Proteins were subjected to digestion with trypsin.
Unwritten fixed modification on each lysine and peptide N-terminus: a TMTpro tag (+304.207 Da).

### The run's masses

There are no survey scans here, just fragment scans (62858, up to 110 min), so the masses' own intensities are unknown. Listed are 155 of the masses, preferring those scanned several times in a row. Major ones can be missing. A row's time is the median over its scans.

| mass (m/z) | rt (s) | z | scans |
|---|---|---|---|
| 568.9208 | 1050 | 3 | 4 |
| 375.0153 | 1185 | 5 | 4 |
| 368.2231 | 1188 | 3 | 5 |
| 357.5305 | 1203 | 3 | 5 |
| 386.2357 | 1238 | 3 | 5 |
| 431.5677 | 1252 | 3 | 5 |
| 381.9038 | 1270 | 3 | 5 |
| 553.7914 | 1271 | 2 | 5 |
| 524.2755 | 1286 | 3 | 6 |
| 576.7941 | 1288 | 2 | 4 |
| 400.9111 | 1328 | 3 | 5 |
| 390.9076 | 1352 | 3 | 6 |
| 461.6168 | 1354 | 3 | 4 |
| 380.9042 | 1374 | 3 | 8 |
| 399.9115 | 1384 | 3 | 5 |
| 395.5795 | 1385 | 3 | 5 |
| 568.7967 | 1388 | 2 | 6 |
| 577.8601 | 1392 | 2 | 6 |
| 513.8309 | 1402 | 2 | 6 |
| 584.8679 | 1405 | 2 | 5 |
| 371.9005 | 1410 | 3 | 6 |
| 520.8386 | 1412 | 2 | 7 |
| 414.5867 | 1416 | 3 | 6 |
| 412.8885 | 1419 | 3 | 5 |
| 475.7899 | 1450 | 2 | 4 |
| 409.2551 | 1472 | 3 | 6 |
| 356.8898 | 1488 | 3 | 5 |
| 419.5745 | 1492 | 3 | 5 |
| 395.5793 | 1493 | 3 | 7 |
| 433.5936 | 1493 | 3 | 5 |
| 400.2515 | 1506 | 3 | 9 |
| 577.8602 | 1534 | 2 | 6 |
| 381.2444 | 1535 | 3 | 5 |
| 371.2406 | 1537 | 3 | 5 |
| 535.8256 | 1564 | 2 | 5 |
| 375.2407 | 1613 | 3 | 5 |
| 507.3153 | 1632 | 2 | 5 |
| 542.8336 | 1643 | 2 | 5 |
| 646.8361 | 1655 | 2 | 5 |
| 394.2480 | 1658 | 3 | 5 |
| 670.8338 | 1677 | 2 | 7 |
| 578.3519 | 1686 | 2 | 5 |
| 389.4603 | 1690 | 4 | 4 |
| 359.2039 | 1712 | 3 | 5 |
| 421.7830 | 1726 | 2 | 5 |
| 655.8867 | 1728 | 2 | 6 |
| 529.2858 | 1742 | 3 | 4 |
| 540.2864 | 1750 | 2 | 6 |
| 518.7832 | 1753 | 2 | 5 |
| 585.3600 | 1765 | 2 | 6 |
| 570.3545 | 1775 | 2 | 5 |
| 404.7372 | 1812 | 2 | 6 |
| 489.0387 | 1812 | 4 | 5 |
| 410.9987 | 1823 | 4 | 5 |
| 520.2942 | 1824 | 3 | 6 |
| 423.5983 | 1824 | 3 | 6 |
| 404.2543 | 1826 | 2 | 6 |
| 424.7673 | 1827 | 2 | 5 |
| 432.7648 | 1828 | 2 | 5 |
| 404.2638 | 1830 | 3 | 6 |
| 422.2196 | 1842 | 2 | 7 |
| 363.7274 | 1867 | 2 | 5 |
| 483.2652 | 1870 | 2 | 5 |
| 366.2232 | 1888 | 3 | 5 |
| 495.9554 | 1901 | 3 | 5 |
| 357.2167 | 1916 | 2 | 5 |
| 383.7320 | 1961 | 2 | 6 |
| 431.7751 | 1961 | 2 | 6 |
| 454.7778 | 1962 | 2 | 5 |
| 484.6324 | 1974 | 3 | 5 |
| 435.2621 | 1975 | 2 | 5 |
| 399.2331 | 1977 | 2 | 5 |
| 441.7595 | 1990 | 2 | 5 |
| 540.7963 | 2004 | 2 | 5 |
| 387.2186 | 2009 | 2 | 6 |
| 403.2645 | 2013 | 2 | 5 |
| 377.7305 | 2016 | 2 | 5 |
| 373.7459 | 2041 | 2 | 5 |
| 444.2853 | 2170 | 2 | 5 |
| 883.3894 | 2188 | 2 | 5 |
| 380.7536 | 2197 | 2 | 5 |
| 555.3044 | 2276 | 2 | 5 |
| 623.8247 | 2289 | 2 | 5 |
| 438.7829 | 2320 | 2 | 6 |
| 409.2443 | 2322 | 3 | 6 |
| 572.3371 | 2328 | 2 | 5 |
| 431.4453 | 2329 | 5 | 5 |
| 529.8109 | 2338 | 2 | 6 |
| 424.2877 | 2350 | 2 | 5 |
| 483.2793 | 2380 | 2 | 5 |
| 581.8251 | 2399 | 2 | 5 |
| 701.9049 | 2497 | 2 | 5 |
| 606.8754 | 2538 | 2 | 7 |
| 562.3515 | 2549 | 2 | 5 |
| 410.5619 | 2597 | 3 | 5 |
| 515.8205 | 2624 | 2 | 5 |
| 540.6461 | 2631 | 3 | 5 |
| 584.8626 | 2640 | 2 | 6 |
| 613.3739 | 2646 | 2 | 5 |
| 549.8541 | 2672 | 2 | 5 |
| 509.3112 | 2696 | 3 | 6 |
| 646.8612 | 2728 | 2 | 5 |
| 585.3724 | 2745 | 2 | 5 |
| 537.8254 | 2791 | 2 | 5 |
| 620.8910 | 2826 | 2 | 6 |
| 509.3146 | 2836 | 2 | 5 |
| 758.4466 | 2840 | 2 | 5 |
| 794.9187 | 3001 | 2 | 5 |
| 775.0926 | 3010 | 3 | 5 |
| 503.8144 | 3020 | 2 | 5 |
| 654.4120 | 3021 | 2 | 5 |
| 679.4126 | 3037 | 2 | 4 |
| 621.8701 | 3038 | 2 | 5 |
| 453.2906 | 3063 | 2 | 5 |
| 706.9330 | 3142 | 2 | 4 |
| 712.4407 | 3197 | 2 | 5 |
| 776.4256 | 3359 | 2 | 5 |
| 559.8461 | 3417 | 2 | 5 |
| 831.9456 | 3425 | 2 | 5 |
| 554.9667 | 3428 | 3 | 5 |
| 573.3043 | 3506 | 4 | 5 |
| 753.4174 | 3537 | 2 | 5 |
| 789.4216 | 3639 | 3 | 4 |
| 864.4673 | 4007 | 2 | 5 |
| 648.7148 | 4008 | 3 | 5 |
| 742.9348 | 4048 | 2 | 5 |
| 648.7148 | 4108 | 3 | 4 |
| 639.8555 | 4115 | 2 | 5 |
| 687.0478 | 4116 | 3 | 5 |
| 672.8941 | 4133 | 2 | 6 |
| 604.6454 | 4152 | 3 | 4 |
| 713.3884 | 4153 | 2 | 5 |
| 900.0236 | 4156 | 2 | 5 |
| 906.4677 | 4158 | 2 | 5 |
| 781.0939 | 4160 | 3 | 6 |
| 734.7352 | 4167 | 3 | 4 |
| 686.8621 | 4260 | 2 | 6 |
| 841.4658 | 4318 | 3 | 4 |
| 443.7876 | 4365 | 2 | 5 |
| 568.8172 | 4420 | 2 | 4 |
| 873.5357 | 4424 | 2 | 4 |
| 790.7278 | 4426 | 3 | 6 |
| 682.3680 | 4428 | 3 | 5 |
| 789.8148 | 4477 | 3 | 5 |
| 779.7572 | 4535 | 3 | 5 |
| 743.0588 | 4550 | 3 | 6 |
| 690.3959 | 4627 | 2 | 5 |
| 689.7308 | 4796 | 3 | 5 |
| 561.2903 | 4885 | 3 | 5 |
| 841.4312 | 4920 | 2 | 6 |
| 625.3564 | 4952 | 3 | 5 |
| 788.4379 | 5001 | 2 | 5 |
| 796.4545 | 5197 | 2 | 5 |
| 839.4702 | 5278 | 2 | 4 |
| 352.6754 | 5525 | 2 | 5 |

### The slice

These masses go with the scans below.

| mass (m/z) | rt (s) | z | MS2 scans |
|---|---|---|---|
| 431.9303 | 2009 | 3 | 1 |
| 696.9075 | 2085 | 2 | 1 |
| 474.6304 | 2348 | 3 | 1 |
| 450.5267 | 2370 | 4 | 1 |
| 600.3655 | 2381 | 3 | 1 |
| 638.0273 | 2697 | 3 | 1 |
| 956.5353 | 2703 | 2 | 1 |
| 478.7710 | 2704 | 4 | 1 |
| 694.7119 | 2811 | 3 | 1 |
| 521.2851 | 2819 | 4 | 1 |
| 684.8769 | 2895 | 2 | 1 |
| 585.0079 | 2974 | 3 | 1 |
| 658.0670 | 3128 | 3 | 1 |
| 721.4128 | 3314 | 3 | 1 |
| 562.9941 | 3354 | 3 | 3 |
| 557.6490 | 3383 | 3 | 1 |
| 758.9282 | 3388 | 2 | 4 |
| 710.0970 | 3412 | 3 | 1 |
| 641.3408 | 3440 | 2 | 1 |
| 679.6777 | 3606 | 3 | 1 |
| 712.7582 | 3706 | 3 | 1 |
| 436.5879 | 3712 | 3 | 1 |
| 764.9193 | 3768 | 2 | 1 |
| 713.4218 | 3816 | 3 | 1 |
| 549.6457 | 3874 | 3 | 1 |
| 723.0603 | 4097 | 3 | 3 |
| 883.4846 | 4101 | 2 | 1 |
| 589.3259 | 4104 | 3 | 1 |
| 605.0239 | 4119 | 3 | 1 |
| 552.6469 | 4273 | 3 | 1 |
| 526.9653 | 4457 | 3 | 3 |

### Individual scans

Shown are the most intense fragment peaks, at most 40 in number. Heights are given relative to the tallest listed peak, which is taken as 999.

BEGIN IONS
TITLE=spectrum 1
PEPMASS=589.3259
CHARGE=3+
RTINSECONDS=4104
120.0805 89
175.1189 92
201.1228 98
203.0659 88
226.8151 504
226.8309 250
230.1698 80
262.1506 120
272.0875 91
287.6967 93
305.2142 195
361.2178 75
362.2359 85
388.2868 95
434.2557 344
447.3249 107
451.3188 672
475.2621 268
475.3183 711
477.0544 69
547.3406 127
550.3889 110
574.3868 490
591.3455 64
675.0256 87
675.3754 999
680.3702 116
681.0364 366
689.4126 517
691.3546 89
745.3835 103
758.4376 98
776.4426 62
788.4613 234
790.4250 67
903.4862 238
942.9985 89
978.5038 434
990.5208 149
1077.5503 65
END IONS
Putative peptide: GLVDSSDLSLNVSR [99%]
Interpreted peaks:
- 175.1189: y1
- 262.1506: y2
- 361.2178: y3
- 475.2621: y4
- 675.3754: y6
- 788.4613: y7
- 903.4862: y8
- 990.5208: y9
- 1077.5503: y10
- 362.2359: b1
- 475.3183: b2
- 574.3868: b3
- 689.4126: b4
- 776.4426: b5
- 978.5038: b7
- 758.4376: b5-H2O
- 447.3249: a2
- 201.1228: int LS
- 203.0659: int DS
- 305.2142: whole tag

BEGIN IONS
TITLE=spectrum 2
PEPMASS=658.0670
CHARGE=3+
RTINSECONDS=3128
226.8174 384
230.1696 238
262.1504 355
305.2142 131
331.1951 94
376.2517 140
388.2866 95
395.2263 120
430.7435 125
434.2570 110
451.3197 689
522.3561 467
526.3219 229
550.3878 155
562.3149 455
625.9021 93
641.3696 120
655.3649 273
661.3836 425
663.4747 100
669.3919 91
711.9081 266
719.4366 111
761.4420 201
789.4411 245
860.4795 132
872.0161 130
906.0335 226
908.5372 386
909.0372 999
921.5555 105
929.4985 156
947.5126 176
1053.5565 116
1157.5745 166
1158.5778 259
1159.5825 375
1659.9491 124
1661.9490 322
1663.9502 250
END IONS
Putative peptide: AKGADEELVK [99%]
Interpreted peaks:
- 451.3197: y1
- 550.3878: y2
- 663.4747: y3
- 921.5555: y5
- 376.2517: b1
- 526.3219: b5^2
- 655.3649: b7^2
- 711.9081: b8^2
- 761.4420: b9^2
- 305.2142: whole tag

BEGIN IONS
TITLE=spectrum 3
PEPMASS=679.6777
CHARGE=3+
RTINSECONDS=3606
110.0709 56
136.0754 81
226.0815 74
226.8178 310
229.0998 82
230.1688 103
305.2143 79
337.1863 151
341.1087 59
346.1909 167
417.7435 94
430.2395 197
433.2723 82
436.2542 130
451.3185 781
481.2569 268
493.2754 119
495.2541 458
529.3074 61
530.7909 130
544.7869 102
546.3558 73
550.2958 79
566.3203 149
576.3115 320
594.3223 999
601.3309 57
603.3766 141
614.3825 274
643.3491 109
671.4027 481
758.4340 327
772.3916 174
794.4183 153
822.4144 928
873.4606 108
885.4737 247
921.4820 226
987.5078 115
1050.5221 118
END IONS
Putative peptide: MGTPMVENDSGYK [99%]
Interpreted peaks:
- 451.3185: y1
- 614.3825: y2
- 671.4027: y3
- 758.4340: y4
- 873.4606: y5
- 987.5078: y6
- 436.2542: b1
- 493.2754: b2
- 594.3223: b3
- 822.4144: b5
- 921.4820: b6
- 1050.5221: b7
- 576.3115: b3-H2O
- 794.4183: a5
- 229.0998: int PM
- 136.0754: Y immonium
- 305.2143: whole tag

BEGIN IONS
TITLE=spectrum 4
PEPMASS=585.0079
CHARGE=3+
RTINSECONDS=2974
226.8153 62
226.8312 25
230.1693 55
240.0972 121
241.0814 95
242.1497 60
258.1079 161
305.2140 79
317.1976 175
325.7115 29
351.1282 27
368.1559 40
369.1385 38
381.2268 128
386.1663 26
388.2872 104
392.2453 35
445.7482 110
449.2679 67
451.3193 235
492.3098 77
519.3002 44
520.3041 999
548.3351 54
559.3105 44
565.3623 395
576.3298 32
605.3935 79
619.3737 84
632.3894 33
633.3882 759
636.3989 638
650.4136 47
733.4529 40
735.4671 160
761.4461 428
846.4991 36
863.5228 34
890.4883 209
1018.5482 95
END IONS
Putative peptide: SGALQEQVANK [99%]
Interpreted peaks:
- 451.3193: y1
- 565.3623: y2
- 636.3989: y3
- 735.4671: y4
- 863.5228: y5
- 392.2453: b1
- 449.2679: b2
- 520.3041: b3
- 633.3882: b4
- 761.4461: b5
- 890.4883: b6
- 1018.5482: b7
- 548.3351: y2-NH3
- 619.3737: y3-NH3
- 846.4991: y5-NH3
- 492.3098: a3
- 605.3935: a4
- 733.4529: a5
- 240.0972: int QE-H2O
- 242.1497: int LQ
- 258.1079: int QE
- 368.1559: int QEQ-H2O
- 386.1663: int QEQ
- 305.2140: whole tag

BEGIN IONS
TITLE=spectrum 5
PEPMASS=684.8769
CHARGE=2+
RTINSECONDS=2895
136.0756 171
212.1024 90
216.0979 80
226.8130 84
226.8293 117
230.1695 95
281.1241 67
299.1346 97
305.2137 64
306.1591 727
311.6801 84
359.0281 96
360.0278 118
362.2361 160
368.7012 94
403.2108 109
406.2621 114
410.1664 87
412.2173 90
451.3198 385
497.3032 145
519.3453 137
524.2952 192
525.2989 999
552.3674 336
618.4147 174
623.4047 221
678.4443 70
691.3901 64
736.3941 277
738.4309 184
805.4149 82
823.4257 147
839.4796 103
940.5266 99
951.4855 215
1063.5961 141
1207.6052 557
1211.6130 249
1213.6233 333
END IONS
Putative peptide: TIVTQTDMR [99%]
Interpreted peaks:
- 306.1591: y2
- 406.2621: b1
- 519.3453: b2
- 618.4147: b3
- 1063.5961: b7
- 305.2137: whole tag
Likely also present: GYPNSQYTTDATK (3+), giving y1 451.3198, b2 525.2989, y2 552.3674, y3 623.4047, b4 736.3941, y4 738.4309, b5 823.4257, y5 839.4796, y6 940.5266, b6 951.4855

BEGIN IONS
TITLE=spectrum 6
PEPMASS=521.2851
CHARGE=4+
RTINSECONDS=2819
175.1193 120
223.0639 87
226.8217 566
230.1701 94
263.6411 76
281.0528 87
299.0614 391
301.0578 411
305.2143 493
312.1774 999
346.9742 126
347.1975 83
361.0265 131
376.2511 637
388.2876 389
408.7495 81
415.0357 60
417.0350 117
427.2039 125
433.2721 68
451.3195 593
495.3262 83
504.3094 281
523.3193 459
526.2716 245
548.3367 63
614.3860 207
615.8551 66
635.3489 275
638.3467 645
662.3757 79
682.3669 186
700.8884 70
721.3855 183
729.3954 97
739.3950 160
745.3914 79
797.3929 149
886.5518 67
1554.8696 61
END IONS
Putative peptide: AFDTNKDGVVDHR [99%]
Interpreted peaks:
- 175.1193: y1
- 312.1774: y2
- 427.2039: y3
- 526.2716: y4
- 263.6411: y4^2
- 682.3669: y6
- 797.3929: y7
- 376.2511: b1
- 523.3193: b2
- 638.3467: b3
- 739.3950: b4
- 700.8884: b7^2
- 729.3954: b8^2
- 721.3855: b4-H2O
- 495.3262: a2
- 548.3367: int KD
- 662.3757: int NKD
- 305.2143: whole tag

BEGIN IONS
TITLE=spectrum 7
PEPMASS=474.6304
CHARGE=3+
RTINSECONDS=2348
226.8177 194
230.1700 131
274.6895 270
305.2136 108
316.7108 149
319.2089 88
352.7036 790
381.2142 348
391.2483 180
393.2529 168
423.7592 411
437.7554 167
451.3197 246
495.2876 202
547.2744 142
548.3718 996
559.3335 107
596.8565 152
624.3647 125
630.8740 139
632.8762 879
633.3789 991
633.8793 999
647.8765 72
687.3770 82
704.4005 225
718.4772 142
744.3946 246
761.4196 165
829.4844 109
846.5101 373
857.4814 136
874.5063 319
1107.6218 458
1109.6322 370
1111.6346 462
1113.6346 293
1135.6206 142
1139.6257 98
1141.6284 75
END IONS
Putative peptide: RQDGIPK [85%]
Interpreted peaks:
- 451.3197: y1
- 548.3718: y2
- 274.6895: y2^2
- 718.4772: y4
- 704.4005: b3
- 352.7036: b3^2
- 761.4196: b4
- 381.2142: b4^2
- 874.5063: b5
- 437.7554: b5^2
- 687.3770: b3-NH3
- 744.3946: b4-NH3
- 857.4814: b5-NH3
- 846.5101: a5
- 305.2136: whole tag

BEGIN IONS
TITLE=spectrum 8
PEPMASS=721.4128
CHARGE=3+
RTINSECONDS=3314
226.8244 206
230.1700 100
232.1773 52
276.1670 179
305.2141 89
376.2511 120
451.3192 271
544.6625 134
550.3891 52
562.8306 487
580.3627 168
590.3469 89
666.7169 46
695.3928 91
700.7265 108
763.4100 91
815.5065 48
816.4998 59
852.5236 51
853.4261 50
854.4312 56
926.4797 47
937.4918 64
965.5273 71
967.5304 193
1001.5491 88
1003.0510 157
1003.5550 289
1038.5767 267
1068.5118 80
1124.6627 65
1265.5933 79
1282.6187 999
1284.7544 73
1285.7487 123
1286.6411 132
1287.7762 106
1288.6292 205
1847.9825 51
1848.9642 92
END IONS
Putative peptide: SGKQDPFVDEK [90%]
Interpreted peaks:
- 451.3192: y1
- 580.3627: y2
- 695.3928: y3
- 1038.5767: y6
- 1124.6627: b5
- 562.8306: b5^2
- 305.2141: whole tag

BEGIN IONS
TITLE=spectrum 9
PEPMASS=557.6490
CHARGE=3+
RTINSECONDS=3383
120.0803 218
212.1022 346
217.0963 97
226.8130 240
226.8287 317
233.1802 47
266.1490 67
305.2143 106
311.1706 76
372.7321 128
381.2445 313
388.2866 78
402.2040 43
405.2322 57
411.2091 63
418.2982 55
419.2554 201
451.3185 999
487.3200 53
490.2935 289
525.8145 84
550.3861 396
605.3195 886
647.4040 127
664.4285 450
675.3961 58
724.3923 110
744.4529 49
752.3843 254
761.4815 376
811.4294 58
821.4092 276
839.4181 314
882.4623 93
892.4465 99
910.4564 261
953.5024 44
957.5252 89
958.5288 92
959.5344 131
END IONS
Putative peptide: NADFSAPNVK [99%]
Interpreted peaks:
- 451.3185: y1
- 550.3861: y2
- 664.4285: y3
- 761.4815: y4
- 381.2445: y4^2
- 419.2554: b1
- 490.2935: b2
- 605.3195: b3
- 752.3843: b4
- 839.4181: b5
- 910.4564: b6
- 647.4040: y3-NH3
- 744.4529: y4-NH3
- 372.7321: y4-NH3^2
- 821.4092: b5-H2O
- 892.4465: b6-H2O
- 724.3923: a4
- 811.4294: a5
- 882.4623: a6
- 212.1022: int PN
- 311.1706: int PNV
- 120.0803: F immonium
- 305.2143: whole tag

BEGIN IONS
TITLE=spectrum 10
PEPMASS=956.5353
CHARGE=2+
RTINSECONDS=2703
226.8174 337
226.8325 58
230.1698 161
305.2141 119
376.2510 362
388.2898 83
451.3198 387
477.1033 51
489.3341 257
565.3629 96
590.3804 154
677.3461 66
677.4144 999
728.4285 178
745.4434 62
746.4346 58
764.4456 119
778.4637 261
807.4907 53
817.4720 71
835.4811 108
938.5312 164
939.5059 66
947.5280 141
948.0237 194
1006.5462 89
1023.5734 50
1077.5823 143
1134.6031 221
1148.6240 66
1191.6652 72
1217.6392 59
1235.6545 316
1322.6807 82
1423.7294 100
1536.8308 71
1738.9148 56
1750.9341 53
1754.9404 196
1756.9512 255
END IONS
Putative peptide: AITSSAGNQTPEK [99%]
Interpreted peaks:
- 451.3198: y1
- 778.4637: y4
- 1077.5823: y7
- 1148.6240: y8
- 1322.6807: y10
- 1423.7294: y11
- 376.2510: b1
- 489.3341: b2
- 590.3804: b3
- 677.4144: b4
- 764.4456: b5
- 835.4811: b6
- 1006.5462: b8
- 1134.6031: b9
- 1235.6545: b10
- 746.4346: b5-H2O
- 817.4720: b6-H2O
- 1217.6392: b10-H2O
- 807.4907: a6
- 947.5280: precursor-H2O^2
- 948.0237: precursor-NH3^2
- 305.2141: whole tag

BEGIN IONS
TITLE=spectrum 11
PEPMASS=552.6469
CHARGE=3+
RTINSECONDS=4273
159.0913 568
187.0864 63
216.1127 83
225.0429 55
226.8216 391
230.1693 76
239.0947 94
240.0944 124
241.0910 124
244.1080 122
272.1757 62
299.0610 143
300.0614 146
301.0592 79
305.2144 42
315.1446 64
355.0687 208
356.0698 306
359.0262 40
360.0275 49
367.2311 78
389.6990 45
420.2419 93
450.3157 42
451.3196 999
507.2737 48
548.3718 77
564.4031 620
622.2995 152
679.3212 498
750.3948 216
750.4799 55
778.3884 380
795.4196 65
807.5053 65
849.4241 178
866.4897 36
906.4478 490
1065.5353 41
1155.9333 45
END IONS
Putative peptide: DSDGVAGWIK [99%]
Interpreted peaks:
- 451.3196: y1
- 564.4031: y2
- 750.4799: y3
- 807.5053: y4
- 420.2419: b1
- 507.2737: b2
- 622.2995: b3
- 679.3212: b4
- 778.3884: b5
- 849.4241: b6
- 906.4478: b7
- 367.2311: y3-NH3^2
- 750.3948: a5
- 216.1127: int GW-CO
- 244.1080: int GW
- 315.1446: int AGW
- 159.0913: W immonium
- 305.2144: whole tag

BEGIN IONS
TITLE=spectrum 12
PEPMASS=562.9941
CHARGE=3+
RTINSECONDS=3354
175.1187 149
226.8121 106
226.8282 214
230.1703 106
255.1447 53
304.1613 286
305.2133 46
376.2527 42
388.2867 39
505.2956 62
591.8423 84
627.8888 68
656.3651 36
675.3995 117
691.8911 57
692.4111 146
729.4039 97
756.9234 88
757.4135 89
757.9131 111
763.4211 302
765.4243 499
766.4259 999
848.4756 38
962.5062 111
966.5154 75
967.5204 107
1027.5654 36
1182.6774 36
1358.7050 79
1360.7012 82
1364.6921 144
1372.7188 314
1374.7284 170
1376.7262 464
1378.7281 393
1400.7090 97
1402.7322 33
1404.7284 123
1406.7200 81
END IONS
Putative peptide: AEGLFKEER [99%]
Interpreted peaks:
- 175.1187: y1
- 304.1613: y2
- 1182.6774: y7
- 591.8423: y7^2
- 656.3651: y8^2
- 376.2527: b1
- 505.2956: b2
- 675.3995: b4
- 627.8888: b6^2
- 692.4111: b7^2
- 756.9234: b8^2
- 848.4756: y4-NH3
- 305.2133: whole tag

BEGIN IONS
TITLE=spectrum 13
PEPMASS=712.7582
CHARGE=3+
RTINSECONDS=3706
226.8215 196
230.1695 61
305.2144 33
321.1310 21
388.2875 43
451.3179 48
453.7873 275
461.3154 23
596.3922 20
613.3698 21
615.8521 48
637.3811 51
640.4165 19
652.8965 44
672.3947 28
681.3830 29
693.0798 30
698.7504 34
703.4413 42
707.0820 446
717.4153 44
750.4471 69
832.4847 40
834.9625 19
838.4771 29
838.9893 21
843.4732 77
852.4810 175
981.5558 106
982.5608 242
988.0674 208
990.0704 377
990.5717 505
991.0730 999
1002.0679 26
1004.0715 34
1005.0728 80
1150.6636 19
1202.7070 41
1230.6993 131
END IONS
Putative peptide: RLEEGLVELRGEK [99%]
Interpreted peaks:
- 451.3179: y1
- 637.3811: y3
- 453.7873: y5^2
- 652.8965: y9^2
- 717.4153: y10^2
- 838.4771: y12^2
- 461.3154: b1
- 703.4413: b3
- 832.4847: b4
- 1230.6993: b8
- 615.8521: b8^2
- 672.3947: b9^2
- 750.4471: b10^2
- 843.4732: b12^2
- 834.9625: b12-NH3^2
- 1202.7070: a8
- 707.0820: precursor-NH3^3
- 305.2144: whole tag

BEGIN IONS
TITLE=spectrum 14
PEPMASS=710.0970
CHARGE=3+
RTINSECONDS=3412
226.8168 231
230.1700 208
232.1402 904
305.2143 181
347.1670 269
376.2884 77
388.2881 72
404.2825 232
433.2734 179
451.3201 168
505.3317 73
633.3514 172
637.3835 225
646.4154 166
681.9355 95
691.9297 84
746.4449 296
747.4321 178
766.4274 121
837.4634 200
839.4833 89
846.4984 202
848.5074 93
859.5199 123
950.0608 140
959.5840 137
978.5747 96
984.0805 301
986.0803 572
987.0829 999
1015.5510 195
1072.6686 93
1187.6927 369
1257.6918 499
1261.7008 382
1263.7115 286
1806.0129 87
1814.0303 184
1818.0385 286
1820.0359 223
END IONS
Putative peptide: QAEILKAEGEK [99%]
Interpreted peaks:
- 451.3201: y1
- 637.3835: y3
- 766.4274: y4
- 837.4634: y5
- 691.9297: y7^2
- 848.5074: y10^2
- 433.2734: b1
- 633.3514: b3
- 859.5199: b5
- 646.4154: b6^2
- 681.9355: b7^2
- 839.4833: b10^2
- 305.2143: whole tag

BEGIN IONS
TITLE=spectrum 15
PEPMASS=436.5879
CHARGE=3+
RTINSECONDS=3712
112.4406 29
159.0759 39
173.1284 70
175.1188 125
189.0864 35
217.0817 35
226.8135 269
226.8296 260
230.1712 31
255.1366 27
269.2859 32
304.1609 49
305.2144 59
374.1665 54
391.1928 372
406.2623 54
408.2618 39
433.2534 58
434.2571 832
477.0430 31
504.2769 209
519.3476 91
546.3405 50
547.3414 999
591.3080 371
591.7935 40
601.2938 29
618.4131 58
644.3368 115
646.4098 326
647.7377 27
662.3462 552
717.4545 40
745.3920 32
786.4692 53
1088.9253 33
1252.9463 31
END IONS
Putative peptide: ELVASLSER [99%]
Interpreted peaks:
- 175.1188: y1
- 304.1609: y2
- 391.1928: y3
- 504.2769: y4
- 591.3080: y5
- 662.3462: y6
- 434.2571: b1
- 547.3414: b2
- 646.4098: b3
- 374.1665: y3-NH3
- 644.3368: y6-H2O
- 786.4692: b5-H2O
- 406.2623: a1
- 519.3476: a2
- 618.4131: a3
- 159.0759: int AS
- 189.0864: int SE-CO
- 217.0817: int SE
- 305.2144: whole tag

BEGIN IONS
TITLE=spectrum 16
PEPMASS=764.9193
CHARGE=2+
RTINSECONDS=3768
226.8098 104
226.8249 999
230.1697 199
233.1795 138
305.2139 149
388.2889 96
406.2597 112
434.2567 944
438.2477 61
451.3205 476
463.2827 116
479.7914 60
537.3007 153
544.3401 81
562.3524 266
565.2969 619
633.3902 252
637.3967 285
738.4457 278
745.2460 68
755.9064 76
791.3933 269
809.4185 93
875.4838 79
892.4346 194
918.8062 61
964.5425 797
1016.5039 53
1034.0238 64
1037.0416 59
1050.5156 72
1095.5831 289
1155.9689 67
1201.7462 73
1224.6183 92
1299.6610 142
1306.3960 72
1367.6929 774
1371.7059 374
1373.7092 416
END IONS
Putative peptide: EMPETWK [95%]
Interpreted peaks:
- 451.3205: y1
- 637.3967: y2
- 738.4457: y3
- 964.5425: y5
- 1095.5831: y6
- 434.2567: b1
- 565.2969: b2
- 791.3933: b4
- 892.4346: b5
- 406.2597: a1
- 537.3007: a2
- 305.2139: whole tag

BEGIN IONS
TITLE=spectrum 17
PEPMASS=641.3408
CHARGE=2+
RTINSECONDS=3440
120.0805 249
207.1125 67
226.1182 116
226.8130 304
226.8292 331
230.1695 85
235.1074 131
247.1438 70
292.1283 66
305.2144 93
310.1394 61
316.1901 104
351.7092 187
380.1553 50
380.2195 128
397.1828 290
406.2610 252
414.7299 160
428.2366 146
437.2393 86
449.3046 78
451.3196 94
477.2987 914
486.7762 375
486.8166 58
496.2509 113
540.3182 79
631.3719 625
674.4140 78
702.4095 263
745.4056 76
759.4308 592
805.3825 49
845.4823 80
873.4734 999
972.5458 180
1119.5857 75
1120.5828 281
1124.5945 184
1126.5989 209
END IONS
Putative peptide: TAPGAGNVFSG [99%]
Interpreted peaks:
- 310.1394: y3
- 805.3825: y9
- 406.2610: b1
- 477.2987: b2
- 631.3719: b4
- 702.4095: b5
- 759.4308: b6
- 873.4734: b7
- 972.5458: b8
- 292.1283: y3-H2O
- 449.3046: a2
- 674.4140: a5
- 845.4823: a7
- 207.1125: int FS-CO
- 226.1182: int APG
- 235.1074: int FS
- 247.1438: int VF
- 397.1828: int PGAGN
- 496.2509: int PGAGNV
- 120.0805: F immonium
- 305.2144: whole tag

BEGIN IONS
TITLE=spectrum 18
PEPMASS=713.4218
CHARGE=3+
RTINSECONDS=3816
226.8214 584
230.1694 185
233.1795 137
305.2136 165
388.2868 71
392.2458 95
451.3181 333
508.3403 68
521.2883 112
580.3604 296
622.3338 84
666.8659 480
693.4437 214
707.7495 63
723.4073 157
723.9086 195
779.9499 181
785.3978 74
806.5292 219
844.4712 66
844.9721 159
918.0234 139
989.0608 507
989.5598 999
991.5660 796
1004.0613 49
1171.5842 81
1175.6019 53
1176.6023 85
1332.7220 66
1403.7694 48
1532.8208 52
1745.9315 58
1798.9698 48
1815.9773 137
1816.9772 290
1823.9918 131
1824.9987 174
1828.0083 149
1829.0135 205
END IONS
Putative peptide: SETYKDIIEK [99%]
Interpreted peaks:
- 451.3181: y1
- 580.3604: y2
- 693.4437: y3
- 806.5292: y4
- 392.2458: b1
- 521.2883: b2
- 622.3338: b3
- 785.3978: b4
- 1332.7220: b6
- 666.8659: b6^2
- 723.4073: b7^2
- 779.9499: b8^2
- 844.4712: b9^2
- 707.7495: precursor-NH3^3
- 305.2136: whole tag
- 723.9086: b7^2 13C

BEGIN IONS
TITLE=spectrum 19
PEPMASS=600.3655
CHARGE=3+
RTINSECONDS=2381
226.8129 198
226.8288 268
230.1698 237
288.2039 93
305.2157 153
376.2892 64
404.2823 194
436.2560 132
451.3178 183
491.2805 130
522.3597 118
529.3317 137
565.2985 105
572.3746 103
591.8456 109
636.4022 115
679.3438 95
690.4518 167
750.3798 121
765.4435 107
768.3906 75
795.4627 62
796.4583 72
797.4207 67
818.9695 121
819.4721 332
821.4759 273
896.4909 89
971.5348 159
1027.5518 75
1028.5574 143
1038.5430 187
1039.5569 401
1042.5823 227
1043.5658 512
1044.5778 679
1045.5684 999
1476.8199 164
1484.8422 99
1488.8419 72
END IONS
Putative peptide: ADGEKPAAK [90%]
Interpreted peaks:
- 451.3178: y1
- 522.3597: y2
- 690.4518: y4
- 491.2805: b2
- 305.2157: whole tag

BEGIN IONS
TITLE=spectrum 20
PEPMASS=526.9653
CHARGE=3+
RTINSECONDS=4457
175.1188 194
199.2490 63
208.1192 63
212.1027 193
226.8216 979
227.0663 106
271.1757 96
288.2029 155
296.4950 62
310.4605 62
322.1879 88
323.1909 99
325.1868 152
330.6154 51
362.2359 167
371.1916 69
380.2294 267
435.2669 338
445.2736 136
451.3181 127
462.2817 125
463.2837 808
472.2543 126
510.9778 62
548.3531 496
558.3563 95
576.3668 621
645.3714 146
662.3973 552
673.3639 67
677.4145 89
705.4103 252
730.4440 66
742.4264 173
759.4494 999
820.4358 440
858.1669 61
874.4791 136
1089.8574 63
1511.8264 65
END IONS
Putative peptide: GTLEDPNLFIR [99%]
Interpreted peaks:
- 175.1188: y1
- 288.2029: y2
- 435.2669: y3
- 548.3531: y4
- 662.3973: y5
- 759.4494: y6
- 380.2294: y6^2
- 874.4791: y7
- 362.2359: b1
- 463.2837: b2
- 576.3668: b3
- 705.4103: b4
- 820.4358: b5
- 271.1757: y2-NH3
- 645.3714: y5-NH3
- 323.1909: y5-NH3^2
- 742.4264: y6-NH3
- 445.2736: b2-H2O
- 558.3563: b3-H2O
- 677.4145: a4
- 212.1027: int PN
- 325.1868: int PNL
- 472.2543: int PNLF

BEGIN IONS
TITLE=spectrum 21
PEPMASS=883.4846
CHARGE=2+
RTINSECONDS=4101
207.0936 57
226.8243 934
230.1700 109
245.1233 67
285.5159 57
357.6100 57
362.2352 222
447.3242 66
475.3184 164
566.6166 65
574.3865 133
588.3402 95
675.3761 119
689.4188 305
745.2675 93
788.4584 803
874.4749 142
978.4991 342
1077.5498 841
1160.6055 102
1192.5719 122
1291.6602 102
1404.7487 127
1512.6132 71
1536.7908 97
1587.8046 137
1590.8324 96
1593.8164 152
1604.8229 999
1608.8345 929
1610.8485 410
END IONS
Same neutral mass as scan 1, in a different charge state and at about the same time. Recurring here: scan 1's b1, b2, b3, b4, b7, y6, y7 and y10.
Putative peptide: GLVDSSDLSLNVSR [99%]
Interpreted peaks:
- 588.3402: y5
- 675.3761: y6
- 788.4584: y7
- 1077.5498: y10
- 1192.5719: y11
- 1291.6602: y12
- 1404.7487: y13
- 362.2352: b1
- 475.3184: b2
- 574.3865: b3
- 689.4188: b4
- 978.4991: b7
- 245.1233: y2-NH3
- 1160.6055: b9-H2O
- 447.3242: a2
- 874.4749: precursor-H2O^2

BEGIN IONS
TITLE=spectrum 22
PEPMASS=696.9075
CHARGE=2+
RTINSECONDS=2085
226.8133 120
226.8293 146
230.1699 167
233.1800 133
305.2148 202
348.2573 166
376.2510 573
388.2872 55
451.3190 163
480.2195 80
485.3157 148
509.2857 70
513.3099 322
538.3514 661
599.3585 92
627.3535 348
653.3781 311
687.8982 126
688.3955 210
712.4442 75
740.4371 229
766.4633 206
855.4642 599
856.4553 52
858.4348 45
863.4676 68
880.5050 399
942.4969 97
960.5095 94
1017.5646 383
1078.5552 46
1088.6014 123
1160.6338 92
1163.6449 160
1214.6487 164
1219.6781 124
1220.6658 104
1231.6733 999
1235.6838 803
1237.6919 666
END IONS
Putative peptide: AHNLDSK [99%]
Interpreted peaks:
- 451.3190: y1
- 538.3514: y2
- 653.3781: y3
- 766.4633: y4
- 880.5050: y5
- 1017.5646: y6
- 509.2857: y6^2
- 376.2510: b1
- 513.3099: b2
- 627.3535: b3
- 740.4371: b4
- 855.4642: b5
- 942.4969: b6
- 348.2573: a1
- 485.3157: a2
- 599.3585: a3
- 712.4442: a4
- 687.8982: precursor-H2O^2
- 688.3955: precursor-NH3^2
- 480.2195: int HNLD
- 305.2148: whole tag

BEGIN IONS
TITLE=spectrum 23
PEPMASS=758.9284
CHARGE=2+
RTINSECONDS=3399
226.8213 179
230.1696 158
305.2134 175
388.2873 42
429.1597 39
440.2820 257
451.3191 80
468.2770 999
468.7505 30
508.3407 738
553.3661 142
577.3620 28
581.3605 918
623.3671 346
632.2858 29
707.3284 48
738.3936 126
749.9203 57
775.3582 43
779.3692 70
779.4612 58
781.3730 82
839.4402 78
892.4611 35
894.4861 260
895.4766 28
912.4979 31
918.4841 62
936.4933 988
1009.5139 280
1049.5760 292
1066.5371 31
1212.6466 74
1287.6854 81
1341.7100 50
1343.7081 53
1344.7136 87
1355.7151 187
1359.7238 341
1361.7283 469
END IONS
Putative peptide: YLPTDN[Deamidated]GK [99%]
Interpreted peaks:
- 451.3191: y1
- 508.3407: y2
- 623.3671: y3
- 738.3936: y4
- 839.4402: y5
- 936.4933: y6
- 468.7505: y6^2
- 1049.5760: y7
- 468.2770: b1
- 581.3605: b2
- 779.4612: b4
- 894.4861: b5
- 1009.5139: b6
- 1066.5371: b7
- 918.4841: y6-H2O
- 440.2820: a1
- 553.3661: a2
- 749.9203: precursor-H2O^2
- 429.1597: int PTDN[Deamidated]
- 305.2134: whole tag

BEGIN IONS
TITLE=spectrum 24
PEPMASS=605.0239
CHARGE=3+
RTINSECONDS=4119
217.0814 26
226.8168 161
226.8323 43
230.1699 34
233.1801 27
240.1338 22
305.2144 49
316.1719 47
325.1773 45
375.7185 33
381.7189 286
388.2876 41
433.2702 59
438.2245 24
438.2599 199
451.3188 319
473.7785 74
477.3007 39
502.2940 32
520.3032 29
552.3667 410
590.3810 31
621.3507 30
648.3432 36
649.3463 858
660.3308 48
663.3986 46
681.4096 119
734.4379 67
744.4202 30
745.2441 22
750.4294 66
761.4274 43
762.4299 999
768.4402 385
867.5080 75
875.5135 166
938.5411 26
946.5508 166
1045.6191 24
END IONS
Putative peptide: GASEILAVSETK [99%]
Interpreted peaks:
- 451.3188: y1
- 552.3667: y2
- 681.4096: y3
- 768.4402: y4
- 867.5080: y5
- 938.5411: y6
- 433.2702: b2
- 520.3032: b3
- 649.3463: b4
- 762.4299: b5
- 875.5135: b6
- 946.5508: b7
- 1045.6191: b8
- 663.3986: y3-H2O
- 750.4294: y4-H2O
- 375.7185: y4-H2O^2
- 502.2940: b3-H2O
- 744.4202: b5-H2O
- 621.3507: a4
- 734.4379: a5
- 217.0814: int SE
- 305.2144: whole tag

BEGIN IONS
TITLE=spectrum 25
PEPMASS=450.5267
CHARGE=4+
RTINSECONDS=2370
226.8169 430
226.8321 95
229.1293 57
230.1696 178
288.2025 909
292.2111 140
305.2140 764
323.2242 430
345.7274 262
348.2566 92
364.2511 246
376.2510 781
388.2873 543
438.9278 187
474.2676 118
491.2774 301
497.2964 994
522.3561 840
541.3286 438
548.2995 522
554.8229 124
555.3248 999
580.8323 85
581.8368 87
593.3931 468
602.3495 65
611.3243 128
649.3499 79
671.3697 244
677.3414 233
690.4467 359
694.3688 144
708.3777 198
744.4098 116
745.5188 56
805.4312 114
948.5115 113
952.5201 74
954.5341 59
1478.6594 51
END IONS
The same neutral mass as scan 19, at another charge and at about the same time. Recurring here: scan 19's b2, y2 and y4.
Putative peptide: ADGEKPAAK [99%]
Interpreted peaks:
- 522.3561: y2
- 593.3931: y3
- 690.4467: y4
- 345.7274: y4^2
- 376.2510: b1
- 491.2774: b2
- 548.2995: b3
- 677.3414: b4
- 555.3248: b5^2
- 348.2566: a1
- 649.3499: a4
- 305.2140: whole tag

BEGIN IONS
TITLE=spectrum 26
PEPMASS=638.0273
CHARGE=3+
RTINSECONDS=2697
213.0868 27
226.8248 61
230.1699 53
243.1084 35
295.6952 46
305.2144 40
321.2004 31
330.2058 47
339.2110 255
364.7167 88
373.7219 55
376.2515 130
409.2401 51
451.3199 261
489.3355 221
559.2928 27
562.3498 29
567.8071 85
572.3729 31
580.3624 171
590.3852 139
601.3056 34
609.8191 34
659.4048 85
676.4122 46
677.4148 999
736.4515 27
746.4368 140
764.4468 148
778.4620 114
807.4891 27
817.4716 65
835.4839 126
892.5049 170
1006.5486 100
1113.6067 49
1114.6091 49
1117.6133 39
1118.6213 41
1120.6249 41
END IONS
Same neutral mass as scan 10, in a different charge state and at about the same time. The peaks in common include that scan's b2, b3, b4, b5, b6, b8, y1 and y4.
Putative peptide: AITSSAGNQTPEK [99%]
Interpreted peaks:
- 451.3199: y1
- 580.3624: y2
- 339.2110: y3^2
- 778.4620: y4
- 376.2515: b1
- 489.3355: b2
- 590.3852: b3
- 677.4148: b4
- 764.4468: b5
- 835.4839: b6
- 892.5049: b7
- 1006.5486: b8
- 562.3498: y2-H2O
- 330.2058: y3-H2O^2
- 609.8191: y9-NH3^2
- 572.3729: b3-H2O
- 659.4048: b4-H2O
- 746.4368: b5-H2O
- 817.4716: b6-H2O
- 736.4515: a5
- 807.4891: a6
- 243.1084: int NQ
- 305.2144: whole tag

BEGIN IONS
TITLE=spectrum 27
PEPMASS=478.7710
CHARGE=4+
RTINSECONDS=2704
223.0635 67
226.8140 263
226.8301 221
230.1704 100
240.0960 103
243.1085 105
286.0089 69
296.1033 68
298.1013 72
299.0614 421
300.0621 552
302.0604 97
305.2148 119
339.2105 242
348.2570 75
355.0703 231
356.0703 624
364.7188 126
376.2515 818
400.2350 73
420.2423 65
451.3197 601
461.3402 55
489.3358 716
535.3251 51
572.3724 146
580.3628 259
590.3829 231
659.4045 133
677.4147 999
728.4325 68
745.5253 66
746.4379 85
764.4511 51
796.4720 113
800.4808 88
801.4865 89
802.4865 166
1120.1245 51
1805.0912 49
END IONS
The same neutral mass as scan 10, in a different charge state and at about the same time. Shared peaks include that scan's b1, b2, b3, b4, b5 and y1.
Putative peptide: AITSSAGNQTPEK [99%]
Interpreted peaks:
- 451.3197: y1
- 580.3628: y2
- 339.2105: y3^2
- 376.2515: b1
- 489.3358: b2
- 590.3829: b3
- 677.4147: b4
- 764.4511: b5
- 572.3724: b3-H2O
- 659.4045: b4-H2O
- 746.4379: b5-H2O
- 348.2570: a1
- 461.3402: a2
- 243.1085: int NQ
- 305.2148: whole tag

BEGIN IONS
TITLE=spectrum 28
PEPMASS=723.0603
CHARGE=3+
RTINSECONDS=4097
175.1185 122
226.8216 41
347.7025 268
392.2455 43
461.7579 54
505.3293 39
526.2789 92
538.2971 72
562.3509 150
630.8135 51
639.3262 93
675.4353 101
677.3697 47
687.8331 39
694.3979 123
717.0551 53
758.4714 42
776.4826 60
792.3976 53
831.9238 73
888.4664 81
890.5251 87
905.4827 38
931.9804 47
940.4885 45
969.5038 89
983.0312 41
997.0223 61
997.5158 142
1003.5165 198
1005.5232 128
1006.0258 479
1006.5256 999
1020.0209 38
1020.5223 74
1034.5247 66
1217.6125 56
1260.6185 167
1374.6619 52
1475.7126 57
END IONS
Putative peptide: SLGITNPEEIDRYSLR [99%]
Interpreted peaks:
- 175.1185: y1
- 538.2971: y4
- 694.3979: y5
- 347.7025: y5^2
- 461.7579: y7^2
- 526.2789: y8^2
- 639.3262: y10^2
- 831.9238: y14^2
- 888.4664: y15^2
- 392.2455: b1
- 505.3293: b2
- 562.3509: b3
- 675.4353: b4
- 776.4826: b5
- 890.5251: b6
- 940.4885: b14^2
- 997.0223: b15^2
- 677.3697: y5-NH3
- 792.3976: y6-NH3
- 905.4827: y7-NH3
- 1034.5247: y8-NH3
- 1260.6185: y10-NH3
- 630.8135: y10-NH3^2
- 1374.6619: y11-NH3
- 687.8331: y11-NH3^2
- 1475.7126: y12-NH3
- 758.4714: b5-H2O
- 931.9804: b14-NH3^2
- 717.0551: precursor-H2O^3
- 997.5158: b15^2 13C

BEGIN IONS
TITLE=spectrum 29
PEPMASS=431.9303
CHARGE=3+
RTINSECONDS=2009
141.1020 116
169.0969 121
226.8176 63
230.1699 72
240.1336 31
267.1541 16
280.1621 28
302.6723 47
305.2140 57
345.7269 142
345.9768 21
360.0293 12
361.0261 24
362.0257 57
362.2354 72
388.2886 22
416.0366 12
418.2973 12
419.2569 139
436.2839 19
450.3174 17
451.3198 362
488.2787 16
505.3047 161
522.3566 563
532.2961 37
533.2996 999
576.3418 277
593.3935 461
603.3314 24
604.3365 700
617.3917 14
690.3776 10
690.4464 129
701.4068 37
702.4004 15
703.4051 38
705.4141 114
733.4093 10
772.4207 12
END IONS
Putative peptide: GGNAPAAK [99%]
Interpreted peaks:
- 451.3198: y1
- 522.3566: y2
- 593.3935: y3
- 690.4464: y4
- 345.7269: y4^2
- 362.2354: b1
- 419.2569: b2
- 533.2996: b3
- 604.3365: b4
- 772.4207: b6
- 505.3047: a3
- 576.3418: a4
- 141.1020: int AP-CO
- 169.0969: int AP
- 240.1336: int APA
- 305.2140: whole tag

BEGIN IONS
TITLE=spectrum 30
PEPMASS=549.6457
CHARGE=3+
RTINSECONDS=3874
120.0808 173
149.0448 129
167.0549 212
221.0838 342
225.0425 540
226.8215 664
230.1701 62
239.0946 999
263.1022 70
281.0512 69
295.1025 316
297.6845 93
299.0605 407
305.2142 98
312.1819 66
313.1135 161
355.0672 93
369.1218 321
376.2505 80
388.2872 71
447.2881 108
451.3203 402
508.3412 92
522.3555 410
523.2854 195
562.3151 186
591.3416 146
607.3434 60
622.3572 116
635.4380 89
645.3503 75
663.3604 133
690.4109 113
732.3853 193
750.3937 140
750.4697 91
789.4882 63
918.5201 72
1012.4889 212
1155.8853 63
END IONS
Putative peptide: AADTSFDLAK [99%]
Interpreted peaks:
- 451.3203: y1
- 522.3555: y2
- 635.4380: y3
- 750.4697: y4
- 376.2505: b1
- 447.2881: b2
- 562.3151: b3
- 663.3604: b4
- 750.3937: b5
- 1012.4889: b7
- 645.3503: b4-H2O
- 732.3853: b5-H2O
- 120.0808: F immonium
- 305.2142: whole tag

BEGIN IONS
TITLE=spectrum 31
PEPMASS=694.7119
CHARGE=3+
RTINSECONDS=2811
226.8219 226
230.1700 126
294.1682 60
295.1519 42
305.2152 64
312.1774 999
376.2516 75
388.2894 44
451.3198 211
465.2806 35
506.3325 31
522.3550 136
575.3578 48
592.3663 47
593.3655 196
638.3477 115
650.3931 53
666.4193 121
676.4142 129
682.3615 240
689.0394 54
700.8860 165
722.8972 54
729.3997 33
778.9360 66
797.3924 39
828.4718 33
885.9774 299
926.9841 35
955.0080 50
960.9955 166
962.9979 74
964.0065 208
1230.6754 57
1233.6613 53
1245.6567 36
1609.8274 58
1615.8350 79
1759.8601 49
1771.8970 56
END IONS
The same neutral mass as scan 6, in a different charge state and at about the same time. Shared peaks include scan 6's b1, b3, b7^2, b8^2, y2, y6 and y7.
Putative peptide: AFDTNKDGVVDHR [99%]
Interpreted peaks:
- 312.1774: y2
- 682.3615: y6
- 797.3924: y7
- 722.8972: y10^2
- 376.2516: b1
- 638.3477: b3
- 700.8860: b7^2
- 729.3997: b8^2
- 778.9360: b9^2
- 828.4718: b10^2
- 885.9774: b11^2
- 294.1682: y2-H2O
- 295.1519: y2-NH3
- 689.0394: precursor-NH3^3
- 305.2152: whole tag

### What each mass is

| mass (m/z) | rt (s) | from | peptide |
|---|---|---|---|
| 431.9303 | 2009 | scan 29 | GGNAPAAK |
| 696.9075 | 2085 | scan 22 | AHNLDSK |
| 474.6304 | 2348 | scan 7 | RQDGIPK |
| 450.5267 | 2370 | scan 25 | ADGEKPAAK |
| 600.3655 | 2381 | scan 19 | ADGEKPAAK |
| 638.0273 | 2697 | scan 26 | AITSSAGNQTPEK |
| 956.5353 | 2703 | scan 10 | AITSSAGNQTPEK |
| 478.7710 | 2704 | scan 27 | AITSSAGNQTPEK |
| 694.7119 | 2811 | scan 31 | AFDTNKDGVVDHR |
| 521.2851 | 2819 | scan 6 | AFDTNKDGVVDHR |
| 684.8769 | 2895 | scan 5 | TIVTQTDMR |
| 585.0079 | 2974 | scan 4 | SGALQEQVANK |
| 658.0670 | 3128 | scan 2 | AKGADEELVK |
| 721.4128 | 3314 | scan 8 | SGKQDPFVDEK |
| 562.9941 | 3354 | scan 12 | AEGLFKEER |
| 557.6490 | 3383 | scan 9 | NADFSAPNVK |
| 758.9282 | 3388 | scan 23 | YLPTDN[Deamidated]GK |
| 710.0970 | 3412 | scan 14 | QAEILKAEGEK |
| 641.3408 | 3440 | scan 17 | TAPGAGNVFSG |
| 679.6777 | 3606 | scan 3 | MGTPMVENDSGYK |
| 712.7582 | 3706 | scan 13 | RLEEGLVELRGEK |
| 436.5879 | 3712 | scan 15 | ELVASLSER |
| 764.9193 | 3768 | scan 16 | EMPETWK |
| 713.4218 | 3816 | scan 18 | SETYKDIIEK |
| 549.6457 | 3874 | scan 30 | AADTSFDLAK |
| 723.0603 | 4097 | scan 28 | SLGITNPEEIDRYSLR |
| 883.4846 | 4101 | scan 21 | GLVDSSDLSLNVSR |
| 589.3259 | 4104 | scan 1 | GLVDSSDLSLNVSR |
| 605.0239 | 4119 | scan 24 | GASEILAVSETK |
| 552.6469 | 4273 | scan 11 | DSDGVAGWIK |
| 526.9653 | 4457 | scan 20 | GTLEDPNLFIR |